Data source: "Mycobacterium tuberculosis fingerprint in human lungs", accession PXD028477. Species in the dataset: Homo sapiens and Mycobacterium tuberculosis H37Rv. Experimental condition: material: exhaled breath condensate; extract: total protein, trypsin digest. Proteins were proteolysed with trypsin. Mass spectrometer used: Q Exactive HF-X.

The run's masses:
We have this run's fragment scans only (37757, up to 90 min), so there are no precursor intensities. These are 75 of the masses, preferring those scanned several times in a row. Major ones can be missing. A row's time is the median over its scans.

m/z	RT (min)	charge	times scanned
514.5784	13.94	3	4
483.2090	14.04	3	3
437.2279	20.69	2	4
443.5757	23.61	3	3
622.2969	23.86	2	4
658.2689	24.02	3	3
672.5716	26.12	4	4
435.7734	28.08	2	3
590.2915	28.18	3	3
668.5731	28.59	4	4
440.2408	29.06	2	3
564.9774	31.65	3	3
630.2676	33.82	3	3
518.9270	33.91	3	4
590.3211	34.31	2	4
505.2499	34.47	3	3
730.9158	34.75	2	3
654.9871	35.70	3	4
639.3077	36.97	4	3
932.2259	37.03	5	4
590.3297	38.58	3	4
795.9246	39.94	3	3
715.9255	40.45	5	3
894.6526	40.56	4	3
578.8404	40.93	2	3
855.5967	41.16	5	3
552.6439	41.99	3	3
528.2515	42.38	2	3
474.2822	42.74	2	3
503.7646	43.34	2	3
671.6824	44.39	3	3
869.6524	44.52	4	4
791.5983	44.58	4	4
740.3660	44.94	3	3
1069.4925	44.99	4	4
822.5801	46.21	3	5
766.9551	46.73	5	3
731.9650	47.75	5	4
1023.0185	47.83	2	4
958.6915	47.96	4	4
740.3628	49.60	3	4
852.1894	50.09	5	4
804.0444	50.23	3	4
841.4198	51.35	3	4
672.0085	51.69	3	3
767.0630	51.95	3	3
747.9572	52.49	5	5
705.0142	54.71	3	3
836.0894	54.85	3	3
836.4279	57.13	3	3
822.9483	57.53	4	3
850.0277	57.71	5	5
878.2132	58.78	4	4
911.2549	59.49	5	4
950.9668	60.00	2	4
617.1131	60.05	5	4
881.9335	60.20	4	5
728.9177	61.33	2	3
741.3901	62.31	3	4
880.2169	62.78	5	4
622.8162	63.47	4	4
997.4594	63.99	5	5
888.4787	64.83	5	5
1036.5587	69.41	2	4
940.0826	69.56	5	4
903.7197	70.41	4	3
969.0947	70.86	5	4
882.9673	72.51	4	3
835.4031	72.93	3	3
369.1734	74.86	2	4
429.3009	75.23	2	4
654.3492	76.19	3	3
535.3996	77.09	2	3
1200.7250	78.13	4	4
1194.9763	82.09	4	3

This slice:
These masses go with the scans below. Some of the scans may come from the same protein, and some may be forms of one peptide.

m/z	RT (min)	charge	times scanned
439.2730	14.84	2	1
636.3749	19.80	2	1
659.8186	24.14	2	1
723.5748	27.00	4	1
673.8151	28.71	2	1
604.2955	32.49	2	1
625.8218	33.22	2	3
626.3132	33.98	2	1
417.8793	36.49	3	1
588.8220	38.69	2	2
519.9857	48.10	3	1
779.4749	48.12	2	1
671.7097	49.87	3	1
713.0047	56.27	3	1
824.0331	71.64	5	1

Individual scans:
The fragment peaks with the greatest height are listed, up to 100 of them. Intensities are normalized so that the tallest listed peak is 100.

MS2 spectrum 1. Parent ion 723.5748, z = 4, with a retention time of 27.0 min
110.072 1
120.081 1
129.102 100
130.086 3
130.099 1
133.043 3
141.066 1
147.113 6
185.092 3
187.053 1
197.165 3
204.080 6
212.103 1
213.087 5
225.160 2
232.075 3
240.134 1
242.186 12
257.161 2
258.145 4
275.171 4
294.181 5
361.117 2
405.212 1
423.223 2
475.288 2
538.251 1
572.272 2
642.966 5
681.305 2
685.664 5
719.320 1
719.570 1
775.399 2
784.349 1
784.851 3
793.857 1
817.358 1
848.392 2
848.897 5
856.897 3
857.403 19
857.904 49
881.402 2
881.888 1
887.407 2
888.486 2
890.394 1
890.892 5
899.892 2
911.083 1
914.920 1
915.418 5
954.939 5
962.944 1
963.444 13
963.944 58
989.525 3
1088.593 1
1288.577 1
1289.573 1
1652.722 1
Assignments:
147.11: y1 +K
775.40: y6
888.49: y7 +L
989.53: y8 +T
1088.59: y9 +V
887.41: y21^3
911.08: y22^3 +A
232.08: b2 +C[Carbamidomethyl]A
361.12: b3 +E
129.10: y1-H2O
130.09: y1-NH3
257.16: y4-H2O^2
133.04: a1
204.08: a2
719.32: precursor-NH3^4
110.07: imm. H
120.08: imm. F
719.57: precursor-NH3^4 isotope
Leading candidate: C[Carbamidomethyl]AEENC[Carbamidomethyl]FMHHTEKEVTLEDRLDK [0.90]

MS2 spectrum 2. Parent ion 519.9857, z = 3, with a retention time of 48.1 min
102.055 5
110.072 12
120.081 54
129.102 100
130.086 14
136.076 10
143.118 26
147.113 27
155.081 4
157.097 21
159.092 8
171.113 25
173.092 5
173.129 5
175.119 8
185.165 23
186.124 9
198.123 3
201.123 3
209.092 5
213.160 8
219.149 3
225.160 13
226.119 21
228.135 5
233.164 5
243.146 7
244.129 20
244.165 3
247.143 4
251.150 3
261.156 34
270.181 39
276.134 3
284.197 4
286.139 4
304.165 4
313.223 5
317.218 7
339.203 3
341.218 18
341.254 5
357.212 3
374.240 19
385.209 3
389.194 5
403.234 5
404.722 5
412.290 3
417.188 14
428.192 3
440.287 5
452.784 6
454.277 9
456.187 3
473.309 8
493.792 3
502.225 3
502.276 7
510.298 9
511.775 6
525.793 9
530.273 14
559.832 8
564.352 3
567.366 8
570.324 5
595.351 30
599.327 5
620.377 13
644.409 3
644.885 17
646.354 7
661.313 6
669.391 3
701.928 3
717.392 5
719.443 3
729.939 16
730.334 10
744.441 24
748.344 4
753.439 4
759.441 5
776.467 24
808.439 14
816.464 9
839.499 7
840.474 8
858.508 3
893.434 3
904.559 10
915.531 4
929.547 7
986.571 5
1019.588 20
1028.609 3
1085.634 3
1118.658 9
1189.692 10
Assignments:
147.11: y1 +K
261.16: y2 +N
374.24: y3 +L
473.31: y4 +V
620.38: y5 +F
719.44: y6 +V
776.47: y7 +G
904.56: y8 +K
452.78: y8^2
1019.59: y9 +D
510.30: y9^2
1118.66: y10 +V
559.83: y10^2
1189.69: y11 +A
595.35: y11^2
644.89: y12^2 +V
729.94: y14^2 +GL
157.10: b2 +VG
270.18: b3 +L
440.29: b5 +VA
839.50: b9
1085.63: b11 +VF
130.09: y1-NH3
243.15: y2-H2O
244.13: y2-NH3
357.21: y3-NH3
759.44: y7-NH3
129.10: a2
412.29: a5
143.12: internal-GL-CO
171.11: internal-GL
185.17: internal-LV-CO
186.12: internal-KG
213.16: internal-LV
219.15: internal-VF-CO
228.14: internal-LN
247.14: internal-VF
284.20: internal-LVA
286.14: internal-AVD
304.17: internal-GVF
341.22: internal-GLVA
385.21: internal-VAVD
403.23: internal-GVFV
120.08: imm. F
Leading candidate: VGLVAVDKGVFVLNK [0.99]

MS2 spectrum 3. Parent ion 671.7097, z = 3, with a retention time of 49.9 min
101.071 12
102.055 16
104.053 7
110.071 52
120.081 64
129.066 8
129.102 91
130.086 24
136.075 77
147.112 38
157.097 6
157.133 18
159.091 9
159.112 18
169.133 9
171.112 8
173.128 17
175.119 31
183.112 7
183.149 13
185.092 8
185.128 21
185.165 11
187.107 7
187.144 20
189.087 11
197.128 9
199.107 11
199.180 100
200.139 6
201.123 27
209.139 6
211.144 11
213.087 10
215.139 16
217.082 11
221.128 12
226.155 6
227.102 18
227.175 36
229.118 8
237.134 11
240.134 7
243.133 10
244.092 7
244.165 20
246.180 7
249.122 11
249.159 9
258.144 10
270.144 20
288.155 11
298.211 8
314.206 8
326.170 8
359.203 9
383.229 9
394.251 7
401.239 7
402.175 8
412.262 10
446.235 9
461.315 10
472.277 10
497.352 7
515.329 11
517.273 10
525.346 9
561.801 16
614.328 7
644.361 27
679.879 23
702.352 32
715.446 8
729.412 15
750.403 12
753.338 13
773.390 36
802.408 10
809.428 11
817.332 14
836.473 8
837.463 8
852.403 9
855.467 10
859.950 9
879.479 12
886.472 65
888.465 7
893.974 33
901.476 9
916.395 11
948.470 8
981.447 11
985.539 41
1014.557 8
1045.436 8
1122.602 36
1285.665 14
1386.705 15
Assignments:
175.12: y1 +R
359.20: y3 +PS
446.24: y4 +S
517.27: y5 +A
702.35: y7 +GQ
773.39: y8 +A
886.47: y9 +I
985.54: y10 +V
1122.60: y11 +H
561.80: y11^2
1285.67: y12 +Y
1386.71: y13 +T
750.40: y14^2 +L
893.97: y17^2 +SSI
227.18: b2 +LL
314.21: b3 +S
401.24: b4 +S
383.23: b4-H2O
199.18: a2
270.14: internal-LSS-H2O
288.16: internal-LSS
402.18: internal-TYH
101.07: imm. Q
110.07: imm. H
136.08: imm. Y
Leading candidate: LLSSILTYHVIAGQASPSR [0.99]

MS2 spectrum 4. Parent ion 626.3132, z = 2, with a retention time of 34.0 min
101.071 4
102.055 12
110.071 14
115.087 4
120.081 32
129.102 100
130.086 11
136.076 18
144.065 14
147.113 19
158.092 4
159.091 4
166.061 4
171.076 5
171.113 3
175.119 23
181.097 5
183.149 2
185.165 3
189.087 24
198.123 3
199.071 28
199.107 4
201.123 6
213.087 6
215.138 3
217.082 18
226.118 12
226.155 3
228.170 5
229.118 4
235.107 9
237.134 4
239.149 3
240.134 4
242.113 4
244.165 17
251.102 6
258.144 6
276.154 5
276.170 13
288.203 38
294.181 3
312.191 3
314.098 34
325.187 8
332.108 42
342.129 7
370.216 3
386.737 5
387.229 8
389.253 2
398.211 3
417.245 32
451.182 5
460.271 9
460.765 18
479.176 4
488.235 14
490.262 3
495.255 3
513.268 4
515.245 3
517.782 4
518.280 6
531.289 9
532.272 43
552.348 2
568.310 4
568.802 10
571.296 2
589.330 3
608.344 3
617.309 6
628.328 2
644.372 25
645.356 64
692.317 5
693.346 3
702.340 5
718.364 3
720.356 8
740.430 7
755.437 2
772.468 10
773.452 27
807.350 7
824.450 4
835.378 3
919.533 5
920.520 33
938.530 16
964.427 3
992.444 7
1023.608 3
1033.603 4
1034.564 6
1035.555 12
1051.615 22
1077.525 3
Assignments:
175.12: y1 +R
288.20: y2 +L
417.25: y3 +E
532.27: y4 +N[Deamidated]
645.36: y5 +L
773.45: y6 +K
387.23: y6^2
920.52: y7 +F
460.77: y7^2
1035.56: y8 +D
518.28: y8^2
568.80: y9^2 +T
217.08: b2 +DT
332.11: b3 +D
479.18: b4 +F
720.36: b6 +KL
835.38: b7 +N[Deamidated]
964.43: b8 +E
158.09: y1-NH3
515.25: y4-NH3
628.33: y5-NH3
755.44: y6-H2O
199.07: b2-H2O
314.10: b3-H2O
702.34: b6-H2O
189.09: a2
451.18: a4
617.31: precursor-H2O^2
201.12: internal-LN[Deamidated]-CO
229.12: internal-LN[Deamidated]
276.17: internal-FK
389.25: internal-FKL
102.06: imm. E
120.08: imm. F
Leading candidate: DTDFKLN[Deamidated]ELR [0.99]

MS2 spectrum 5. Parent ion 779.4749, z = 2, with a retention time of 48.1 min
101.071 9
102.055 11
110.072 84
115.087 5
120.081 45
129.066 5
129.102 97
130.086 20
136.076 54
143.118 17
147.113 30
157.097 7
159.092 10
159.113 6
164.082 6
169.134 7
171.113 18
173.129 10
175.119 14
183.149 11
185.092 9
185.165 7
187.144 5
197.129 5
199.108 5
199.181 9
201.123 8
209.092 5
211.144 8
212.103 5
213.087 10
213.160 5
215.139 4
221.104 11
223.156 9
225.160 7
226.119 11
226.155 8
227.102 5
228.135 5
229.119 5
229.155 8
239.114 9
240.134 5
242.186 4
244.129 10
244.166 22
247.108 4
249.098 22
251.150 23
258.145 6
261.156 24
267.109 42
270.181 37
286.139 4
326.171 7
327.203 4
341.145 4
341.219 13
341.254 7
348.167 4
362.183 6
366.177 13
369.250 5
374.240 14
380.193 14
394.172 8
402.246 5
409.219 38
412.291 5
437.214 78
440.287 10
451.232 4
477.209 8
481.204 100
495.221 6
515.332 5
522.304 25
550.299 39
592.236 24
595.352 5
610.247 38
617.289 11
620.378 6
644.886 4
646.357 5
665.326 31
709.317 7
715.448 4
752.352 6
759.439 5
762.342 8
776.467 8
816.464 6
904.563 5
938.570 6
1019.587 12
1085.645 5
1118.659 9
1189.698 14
The same neutral mass as scan 2, at another charge and at about the same time. Recurring here: that scan's y5, y7, y8, y9, y10, y11, y11^2 and y12^2.
Assignments:
147.11: y1 +K
261.16: y2 +N
374.24: y3 +L
620.38: y5 +FV
776.47: y7 +GV
904.56: y8 +K
1019.59: y9 +D
1118.66: y10 +V
1189.70: y11 +A
595.35: y11^2
644.89: y12^2 +V
157.10: b2 +VG
270.18: b3 +L
369.25: b4 +V
440.29: b5 +A
938.57: b10
1085.65: b11 +F
130.09: y1-NH3
244.13: y2-NH3
759.44: y7-NH3
129.10: a2
242.19: a3
341.25: a4
412.29: a5
286.14: internal-AVD
327.20: internal-VLN
341.22: internal-GLVA
120.08: imm. F
Leading candidate: VGLVAVDKGVFVLNK [0.99]

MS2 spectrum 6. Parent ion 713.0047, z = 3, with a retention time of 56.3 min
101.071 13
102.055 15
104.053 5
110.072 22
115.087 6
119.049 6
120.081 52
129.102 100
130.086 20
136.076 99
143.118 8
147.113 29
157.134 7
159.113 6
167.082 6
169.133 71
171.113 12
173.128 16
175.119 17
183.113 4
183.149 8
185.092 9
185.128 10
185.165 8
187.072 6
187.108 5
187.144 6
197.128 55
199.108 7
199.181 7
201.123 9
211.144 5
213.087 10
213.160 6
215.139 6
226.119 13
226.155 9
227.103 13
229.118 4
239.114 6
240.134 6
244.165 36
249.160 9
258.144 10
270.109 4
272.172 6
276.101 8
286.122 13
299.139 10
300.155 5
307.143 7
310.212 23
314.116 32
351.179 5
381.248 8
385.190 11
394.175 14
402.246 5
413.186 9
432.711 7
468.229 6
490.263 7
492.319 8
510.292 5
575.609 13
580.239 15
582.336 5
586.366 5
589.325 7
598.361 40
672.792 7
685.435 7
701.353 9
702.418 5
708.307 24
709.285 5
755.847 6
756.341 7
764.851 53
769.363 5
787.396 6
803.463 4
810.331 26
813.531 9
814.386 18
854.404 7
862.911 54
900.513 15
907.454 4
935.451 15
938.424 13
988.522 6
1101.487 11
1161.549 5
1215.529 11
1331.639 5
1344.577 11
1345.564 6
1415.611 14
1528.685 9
Assignments: -
Leading candidate: unidentified

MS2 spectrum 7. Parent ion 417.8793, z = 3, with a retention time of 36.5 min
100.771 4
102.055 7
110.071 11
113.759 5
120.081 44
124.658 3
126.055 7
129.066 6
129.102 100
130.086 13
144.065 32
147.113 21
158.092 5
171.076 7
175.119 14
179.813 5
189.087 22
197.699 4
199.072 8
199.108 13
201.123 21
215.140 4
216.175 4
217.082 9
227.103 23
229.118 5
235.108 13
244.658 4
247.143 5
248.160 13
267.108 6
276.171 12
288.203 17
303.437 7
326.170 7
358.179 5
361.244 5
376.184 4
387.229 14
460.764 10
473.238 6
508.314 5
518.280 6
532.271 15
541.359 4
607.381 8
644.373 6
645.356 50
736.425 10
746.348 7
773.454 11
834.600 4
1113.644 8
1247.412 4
The same neutral mass as scan 4, at another charge, but 3 min later. The peaks in common include scan 4's y1, y2, y4, y5, y6, y6^2, y7^2 and y8^2.
Assignments:
175.12: y1 +R
288.20: y2 +L
532.27: y4 +N[Deamidated]E
645.36: y5 +L
773.45: y6 +K
387.23: y6^2
460.76: y7^2 +F
518.28: y8^2 +D
217.08: b2 +DT
158.09: y1-NH3
199.07: b2-H2O
189.09: a2
102.06: imm. E
120.08: imm. F
Leading candidate: DTDFKLN[Deamidated]ELR [0.95]

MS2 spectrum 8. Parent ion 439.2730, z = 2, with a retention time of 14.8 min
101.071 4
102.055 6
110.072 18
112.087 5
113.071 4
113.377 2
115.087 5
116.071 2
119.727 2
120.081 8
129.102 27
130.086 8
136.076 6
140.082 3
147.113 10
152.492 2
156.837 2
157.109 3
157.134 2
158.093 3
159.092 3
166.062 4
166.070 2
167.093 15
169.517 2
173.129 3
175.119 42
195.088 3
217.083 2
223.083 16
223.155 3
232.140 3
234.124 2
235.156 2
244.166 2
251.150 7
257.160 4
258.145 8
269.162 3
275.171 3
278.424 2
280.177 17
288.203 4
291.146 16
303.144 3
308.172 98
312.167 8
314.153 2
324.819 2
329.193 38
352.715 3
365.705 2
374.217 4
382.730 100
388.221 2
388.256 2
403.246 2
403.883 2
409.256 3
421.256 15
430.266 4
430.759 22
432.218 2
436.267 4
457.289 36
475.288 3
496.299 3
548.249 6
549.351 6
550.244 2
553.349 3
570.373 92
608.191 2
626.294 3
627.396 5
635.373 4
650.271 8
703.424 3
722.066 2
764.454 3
Assignments:
175.12: y1 +R
232.14: y2 +G
329.19: y3 +P
457.29: y4 +K
570.37: y5 +L
764.45: y6 +H[Carbamidomethyl]
382.73: y6^2
308.17: b2 +LH[Carbamidomethyl]
421.26: b3 +L
549.35: b4 +K
703.42: b6 +PG
157.11: y1-H2O
158.09: y1-NH3
312.17: y3-NH3
553.35: y5-NH3
374.22: y6-NH3^2
403.25: b3-H2O
280.18: a2
430.27: precursor-H2O^2
430.76: precursor-NH3^2
436.27: internal-H[Carbamidomethyl]LK
110.07: imm. H
112.09: imm. R-NH3
Leading candidate: LH[Carbamidomethyl]LKPGR [0.75]; alternatively something unlisted [0.25]

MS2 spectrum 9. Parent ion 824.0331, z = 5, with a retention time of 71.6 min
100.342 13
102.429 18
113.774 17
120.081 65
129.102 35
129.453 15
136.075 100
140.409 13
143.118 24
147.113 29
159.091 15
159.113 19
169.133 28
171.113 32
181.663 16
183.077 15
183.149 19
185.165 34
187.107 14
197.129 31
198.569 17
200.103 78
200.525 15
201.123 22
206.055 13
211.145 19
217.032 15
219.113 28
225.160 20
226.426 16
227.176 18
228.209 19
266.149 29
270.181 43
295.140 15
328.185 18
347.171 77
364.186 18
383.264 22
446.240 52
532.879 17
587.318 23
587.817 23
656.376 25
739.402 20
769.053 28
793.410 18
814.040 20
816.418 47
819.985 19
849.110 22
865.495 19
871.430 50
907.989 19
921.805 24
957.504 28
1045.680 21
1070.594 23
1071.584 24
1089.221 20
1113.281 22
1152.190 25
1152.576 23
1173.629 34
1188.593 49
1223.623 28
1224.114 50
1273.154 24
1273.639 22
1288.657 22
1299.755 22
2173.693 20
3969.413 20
Assignments:
147.11: y1 +K
1173.63: y10
587.32: y10^2
1288.66: y11 +D
907.99: y16^2
1152.58: y20^2
1223.62: y22^2 +AA
1273.15: y23^2 +V
849.11: y23^3
921.81: y25^3 +FA
200.10: b2 +AQ
347.17: b3 +F
446.24: b4 +V
656.38: b6 +PL
129.10: y1-H2O
183.08: b2-NH3
328.19: internal-EVV
120.08: imm. F
587.82: y10^2 isotope
1224.11: y22^2 isotope
Leading candidate: AQFVPLPVSVSVEFAVAATDC[Carbamidomethyl]IAKEVVDPTKC[Carbamidomethyl]NLLAEK [0.90]

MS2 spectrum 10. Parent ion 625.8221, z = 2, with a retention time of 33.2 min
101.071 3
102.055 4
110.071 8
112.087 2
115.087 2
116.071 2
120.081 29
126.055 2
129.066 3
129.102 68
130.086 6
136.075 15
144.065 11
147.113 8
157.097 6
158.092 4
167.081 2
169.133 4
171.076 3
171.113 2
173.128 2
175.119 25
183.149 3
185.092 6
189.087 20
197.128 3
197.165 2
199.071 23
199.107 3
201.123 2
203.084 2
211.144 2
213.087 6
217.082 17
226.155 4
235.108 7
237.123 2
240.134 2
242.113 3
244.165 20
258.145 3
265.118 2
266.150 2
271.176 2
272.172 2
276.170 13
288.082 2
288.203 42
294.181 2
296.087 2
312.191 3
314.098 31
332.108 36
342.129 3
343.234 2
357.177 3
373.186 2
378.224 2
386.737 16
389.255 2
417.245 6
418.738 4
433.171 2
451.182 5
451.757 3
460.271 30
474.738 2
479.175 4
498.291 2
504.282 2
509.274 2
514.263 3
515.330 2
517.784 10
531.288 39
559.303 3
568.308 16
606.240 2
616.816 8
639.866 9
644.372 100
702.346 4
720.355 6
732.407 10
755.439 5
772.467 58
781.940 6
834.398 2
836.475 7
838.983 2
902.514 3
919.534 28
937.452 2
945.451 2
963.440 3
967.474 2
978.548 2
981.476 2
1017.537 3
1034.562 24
Against scan 4, the neutral mass is about 0.98 Da lighter. The peaks in common include scan 4's b2, b3, b4, b6, y1, y2 and y3. Moved by the same mass: that scan's b7 to 834.40, b8 to 963.44, y4 to 531.29, y5 to 644.37, y6 to 772.47.
Assignments:
175.12: y1 +R
288.20: y2 +L
417.25: y3 +E
531.29: y4 +N
644.37: y5 +L
772.47: y6 +K
386.74: y6^2
919.53: y7 +F
460.27: y7^2
1034.56: y8 +D
517.78: y8^2
568.31: y9^2 +T
217.08: b2 +DT
332.11: b3 +D
479.18: b4 +F
720.36: b6 +KL
834.40: b7 +N
963.44: b8 +E
158.09: y1-NH3
271.18: y2-NH3
514.26: y4-NH3
755.44: y6-NH3
378.22: y6-NH3^2
902.51: y7-NH3
451.76: y7-NH3^2
1017.54: y8-NH3
509.27: y8-NH3^2
559.30: y9-H2O^2
199.07: b2-H2O
314.10: b3-H2O
702.35: b6-H2O
189.09: a2
451.18: a4
616.82: precursor-H2O^2
276.17: internal-FK
357.18: internal-LNE
389.26: internal-FKL
504.28: internal-DFKL
102.06: imm. E
112.09: imm. R-NH3
120.08: imm. F
Leading candidate: DTDFKLNELR [0.99]

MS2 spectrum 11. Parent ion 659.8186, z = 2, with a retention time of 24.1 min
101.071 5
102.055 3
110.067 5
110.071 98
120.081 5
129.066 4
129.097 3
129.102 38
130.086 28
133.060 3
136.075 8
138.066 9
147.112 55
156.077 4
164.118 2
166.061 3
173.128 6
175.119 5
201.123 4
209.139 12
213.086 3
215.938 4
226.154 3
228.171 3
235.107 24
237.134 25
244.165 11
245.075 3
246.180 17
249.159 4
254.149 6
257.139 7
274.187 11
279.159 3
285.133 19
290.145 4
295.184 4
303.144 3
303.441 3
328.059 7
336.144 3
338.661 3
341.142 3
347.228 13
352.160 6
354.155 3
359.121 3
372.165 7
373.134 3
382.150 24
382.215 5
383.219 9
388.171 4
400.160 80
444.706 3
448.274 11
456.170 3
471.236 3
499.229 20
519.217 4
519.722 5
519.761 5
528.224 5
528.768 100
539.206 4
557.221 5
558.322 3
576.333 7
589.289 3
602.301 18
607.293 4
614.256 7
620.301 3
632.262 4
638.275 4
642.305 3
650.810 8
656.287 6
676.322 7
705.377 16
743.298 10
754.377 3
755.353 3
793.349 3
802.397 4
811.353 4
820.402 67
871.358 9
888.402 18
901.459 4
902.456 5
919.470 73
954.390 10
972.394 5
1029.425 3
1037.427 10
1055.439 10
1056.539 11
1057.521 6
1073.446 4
Assignments:
147.11: y1 +K
246.18: y2 +V
347.23: y3 +T
448.27: y4 +T
576.33: y5 +Q
705.38: y6 +E
820.40: y7 +D
919.47: y8 +V
1056.54: y9 +H
528.77: y9^2
602.30: y10^2 +F
400.16: b3 +DFH
499.23: b4 +V
614.26: b5 +D
743.30: b6 +E
871.36: b7 +Q
972.39: b8 +T
1073.45: b9 +T
129.10: y1-H2O
130.09: y1-NH3
228.17: y2-H2O
558.32: y5-H2O
802.40: y7-H2O
901.46: y8-H2O
519.76: y9-H2O^2
382.15: b3-H2O
954.39: b8-H2O
1055.44: b9-H2O
528.22: b9-H2O^2
235.11: a2
372.17: a3
471.24: a4
650.81: precursor-H2O^2
173.13: internal-TV-CO
201.12: internal-TV
209.14: internal-HV-CO
237.13: internal-HV
245.08: internal-DE
257.14: internal-FH-CO
285.13: internal-FH
352.16: internal-HVD
373.13: internal-DEQ
101.07: imm. Q
102.06: imm. E
110.07: imm. H
120.08: imm. F
Leading candidate: DFHVDEQTTVK [0.99]

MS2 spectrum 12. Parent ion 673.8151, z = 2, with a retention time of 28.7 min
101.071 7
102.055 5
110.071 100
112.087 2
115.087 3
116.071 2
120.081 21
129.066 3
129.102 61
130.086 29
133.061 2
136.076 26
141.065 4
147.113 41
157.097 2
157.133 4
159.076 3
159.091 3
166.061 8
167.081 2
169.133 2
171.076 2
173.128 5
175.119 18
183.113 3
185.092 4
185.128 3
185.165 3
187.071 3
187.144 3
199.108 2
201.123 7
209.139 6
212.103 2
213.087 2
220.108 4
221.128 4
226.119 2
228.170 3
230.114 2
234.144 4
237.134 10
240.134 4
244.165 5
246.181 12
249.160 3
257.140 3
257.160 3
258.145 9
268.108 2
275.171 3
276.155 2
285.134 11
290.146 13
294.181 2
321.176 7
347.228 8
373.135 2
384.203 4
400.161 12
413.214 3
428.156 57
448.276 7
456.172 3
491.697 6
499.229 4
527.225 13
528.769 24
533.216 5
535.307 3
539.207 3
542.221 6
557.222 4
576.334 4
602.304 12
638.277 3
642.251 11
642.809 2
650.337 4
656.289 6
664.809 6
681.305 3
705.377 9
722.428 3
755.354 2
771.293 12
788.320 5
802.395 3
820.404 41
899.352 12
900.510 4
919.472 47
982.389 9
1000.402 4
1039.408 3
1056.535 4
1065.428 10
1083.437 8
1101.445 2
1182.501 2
Compared with scan 11, the neutral mass is about 27.99 Da heavier. Recurring here: scan 11's y4, y5, y6, y7, y8, y9, y9^2 and y10^2. Moved by the same mass: scan 11's b3 to 428.16, b4 to 527.23, b5 to 642.25, b6 to 771.29, b7 to 899.35.
Assignments:
147.11: y1 +K
246.18: y2 +V
347.23: y3 +T
448.28: y4 +T
576.33: y5 +Q
705.38: y6 +E
820.40: y7 +D
919.47: y8 +V
1056.54: y9 +H
528.77: y9^2
602.30: y10^2 +F
428.16: b3 +[Formyl]-DFH
527.23: b4 +V
642.25: b5 +D
771.29: b6 +E
899.35: b7 +Q
1000.40: b8 +T
1101.45: b9 +T
129.10: y1-H2O
130.09: y1-NH3
228.17: y2-H2O
802.40: y7-H2O
982.39: b8-H2O
491.70: b8-H2O^2
1083.44: b9-H2O
542.22: b9-H2O^2
1182.50: b10-H2O
400.16: a3
499.23: a4
664.81: precursor-H2O^2
173.13: internal-TV-CO
183.11: internal-TV-H2O
201.12: internal-TV
209.14: internal-HV-CO
212.10: internal-QT-H2O
230.11: internal-QT
237.13: internal-HV
257.14: internal-FH-CO
285.13: internal-FH
373.14: internal-DEQ
384.20: internal-FHV
101.07: imm. Q
102.06: imm. E
110.07: imm. H
120.08: imm. F
Leading candidate: [Formyl]-DFHVDEQTTVK [0.85]; alternatively something unlisted [0.15]

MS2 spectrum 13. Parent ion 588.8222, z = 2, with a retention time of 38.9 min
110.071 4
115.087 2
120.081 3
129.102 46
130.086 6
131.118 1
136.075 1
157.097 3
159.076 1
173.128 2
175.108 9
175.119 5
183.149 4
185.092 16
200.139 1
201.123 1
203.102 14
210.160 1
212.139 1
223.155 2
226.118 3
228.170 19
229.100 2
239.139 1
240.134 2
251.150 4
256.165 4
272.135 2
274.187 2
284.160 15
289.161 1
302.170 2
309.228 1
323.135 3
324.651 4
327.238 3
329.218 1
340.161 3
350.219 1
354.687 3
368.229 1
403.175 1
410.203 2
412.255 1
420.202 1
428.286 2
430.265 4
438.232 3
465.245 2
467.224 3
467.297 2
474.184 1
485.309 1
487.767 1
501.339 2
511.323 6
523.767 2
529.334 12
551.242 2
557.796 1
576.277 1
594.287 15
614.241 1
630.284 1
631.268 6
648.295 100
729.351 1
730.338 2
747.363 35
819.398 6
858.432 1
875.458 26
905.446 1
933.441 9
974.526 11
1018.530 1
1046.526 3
Assignments:
175.12: y1 +R
289.16: y2 +N
420.20: y3 +M
551.24: y4 +M
648.30: y5 +P
324.65: y5^2
747.36: y6 +V
875.46: y7 +K
438.23: y7^2
974.53: y8 +V
487.77: y8^2
203.10: b2 +TT
302.17: b3 +V
430.27: b4 +K
529.33: b5 +V
272.14: y2-NH3
403.18: y3-NH3
631.27: y5-NH3
730.34: y6-NH3
858.43: y7-NH3
185.09: b2-H2O
284.16: b3-H2O
412.26: b4-H2O
511.32: b5-H2O
256.17: b5-H2O^2
175.11: a2
501.34: a5
173.13: internal-TV-CO
201.12: internal-TV
228.17: internal-VK
229.10: internal-PM
327.24: internal-VKV
329.22: internal-TVK
428.29: internal-TVKV
474.18: internal-PMMN
Leading candidate: TTVKVPMMNR [0.90]

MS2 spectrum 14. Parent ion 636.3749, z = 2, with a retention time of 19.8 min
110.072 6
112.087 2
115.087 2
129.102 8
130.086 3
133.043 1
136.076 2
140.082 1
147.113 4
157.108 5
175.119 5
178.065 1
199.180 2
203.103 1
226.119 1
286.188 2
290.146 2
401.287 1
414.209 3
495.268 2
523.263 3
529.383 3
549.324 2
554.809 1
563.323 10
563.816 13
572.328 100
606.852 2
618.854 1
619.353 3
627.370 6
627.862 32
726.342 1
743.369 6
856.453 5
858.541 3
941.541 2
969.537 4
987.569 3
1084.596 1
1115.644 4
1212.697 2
Assignments:
147.11: y1 +K
529.38: y4 +LIR
858.54: y7 +SLE
1115.64: y9 +QE
414.21: b3 +RQE
743.37: b6 +SLE
856.45: b7 +L
969.54: b8 +I
563.32: b9^2 +R
129.10: y1-H2O
130.09: y1-NH3
286.19: y2-NH3
549.32: y9-H2O^2
726.34: b6-NH3
554.81: b9-NH3^2
941.54: a8
627.37: precursor-H2O^2
627.86: precursor-NH3^2
112.09: imm. R-NH3
Leading candidate: RQESLELIRK [0.99]

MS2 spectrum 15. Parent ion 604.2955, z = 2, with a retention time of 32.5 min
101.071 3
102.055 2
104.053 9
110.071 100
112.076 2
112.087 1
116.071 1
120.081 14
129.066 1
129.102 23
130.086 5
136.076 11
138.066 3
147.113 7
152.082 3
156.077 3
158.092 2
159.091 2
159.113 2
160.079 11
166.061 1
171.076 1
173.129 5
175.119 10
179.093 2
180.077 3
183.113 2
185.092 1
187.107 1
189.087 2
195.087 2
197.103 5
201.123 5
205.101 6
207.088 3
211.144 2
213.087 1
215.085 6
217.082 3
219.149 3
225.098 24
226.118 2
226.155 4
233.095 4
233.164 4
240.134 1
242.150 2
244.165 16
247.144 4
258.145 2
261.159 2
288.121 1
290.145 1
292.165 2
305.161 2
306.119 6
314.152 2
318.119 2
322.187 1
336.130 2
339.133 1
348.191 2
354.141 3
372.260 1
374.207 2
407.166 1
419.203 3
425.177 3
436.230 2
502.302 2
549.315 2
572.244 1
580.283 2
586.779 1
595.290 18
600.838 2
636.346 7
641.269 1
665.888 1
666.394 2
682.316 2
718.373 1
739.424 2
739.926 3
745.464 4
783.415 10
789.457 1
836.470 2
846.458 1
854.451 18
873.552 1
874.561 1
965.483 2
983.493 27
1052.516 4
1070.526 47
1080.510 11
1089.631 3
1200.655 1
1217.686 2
Assignments:
175.12: y1 +R
322.19: y2 +F
436.23: y3 +N
549.32: y4 +I
636.35: y5 +S
783.42: y6 +F
854.45: y7 +A
983.49: y8 +E
1070.53: y9 +S
225.10: b2 +HS
354.14: b3 +E
425.18: b4 +A
572.24: b5 +F
158.09: y1-NH3
305.16: y2-NH3
419.20: y3-NH3
965.48: y8-H2O
1052.52: y9-H2O
207.09: b2-H2O
336.13: b3-H2O
407.17: b4-H2O
641.27: b6-H2O
197.10: a2
595.29: precursor-H2O^2
173.13: internal-SI-CO
183.11: internal-SI-H2O
189.09: internal-SE-CO
201.12: internal-SI
217.08: internal-SE
288.12: internal-SEA
348.19: internal-FSI
102.06: imm. E
110.07: imm. H
112.09: imm. R-NH3
120.08: imm. F
Leading candidate: HSEAFSINFR [0.99]

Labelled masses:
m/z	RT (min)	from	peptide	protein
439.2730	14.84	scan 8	LH[Carbamidomethyl]LKPGR (uncertain)	-
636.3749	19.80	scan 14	RQESLELIRK	-
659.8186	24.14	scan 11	DFHVDEQTTVK	-
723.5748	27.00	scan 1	C[Carbamidomethyl]AEENC[Carbamidomethyl]FMHHTEKEVTLEDRLDK	-
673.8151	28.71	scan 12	[Formyl]-DFHVDEQTTVK	-
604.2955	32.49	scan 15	HSEAFSINFR	-
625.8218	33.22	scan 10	DTDFKLNELR	-
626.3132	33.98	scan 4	DTDFKLN[Deamidated]ELR	-
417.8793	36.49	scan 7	DTDFKLN[Deamidated]ELR	-
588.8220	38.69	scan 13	TTVKVPMMNR	-
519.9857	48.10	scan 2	VGLVAVDKGVFVLNK	-
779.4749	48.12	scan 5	VGLVAVDKGVFVLNK	-
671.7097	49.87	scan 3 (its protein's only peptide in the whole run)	LLSSILTYHVIAGQASPSR	mpt83 (rests on one peptide)
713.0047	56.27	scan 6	unlabelled	-
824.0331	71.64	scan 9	AQFVPLPVSVSVEFAVAATDC[Carbamidomethyl]IAKEVVDPTKC[Carbamidomethyl]NLLAEK	-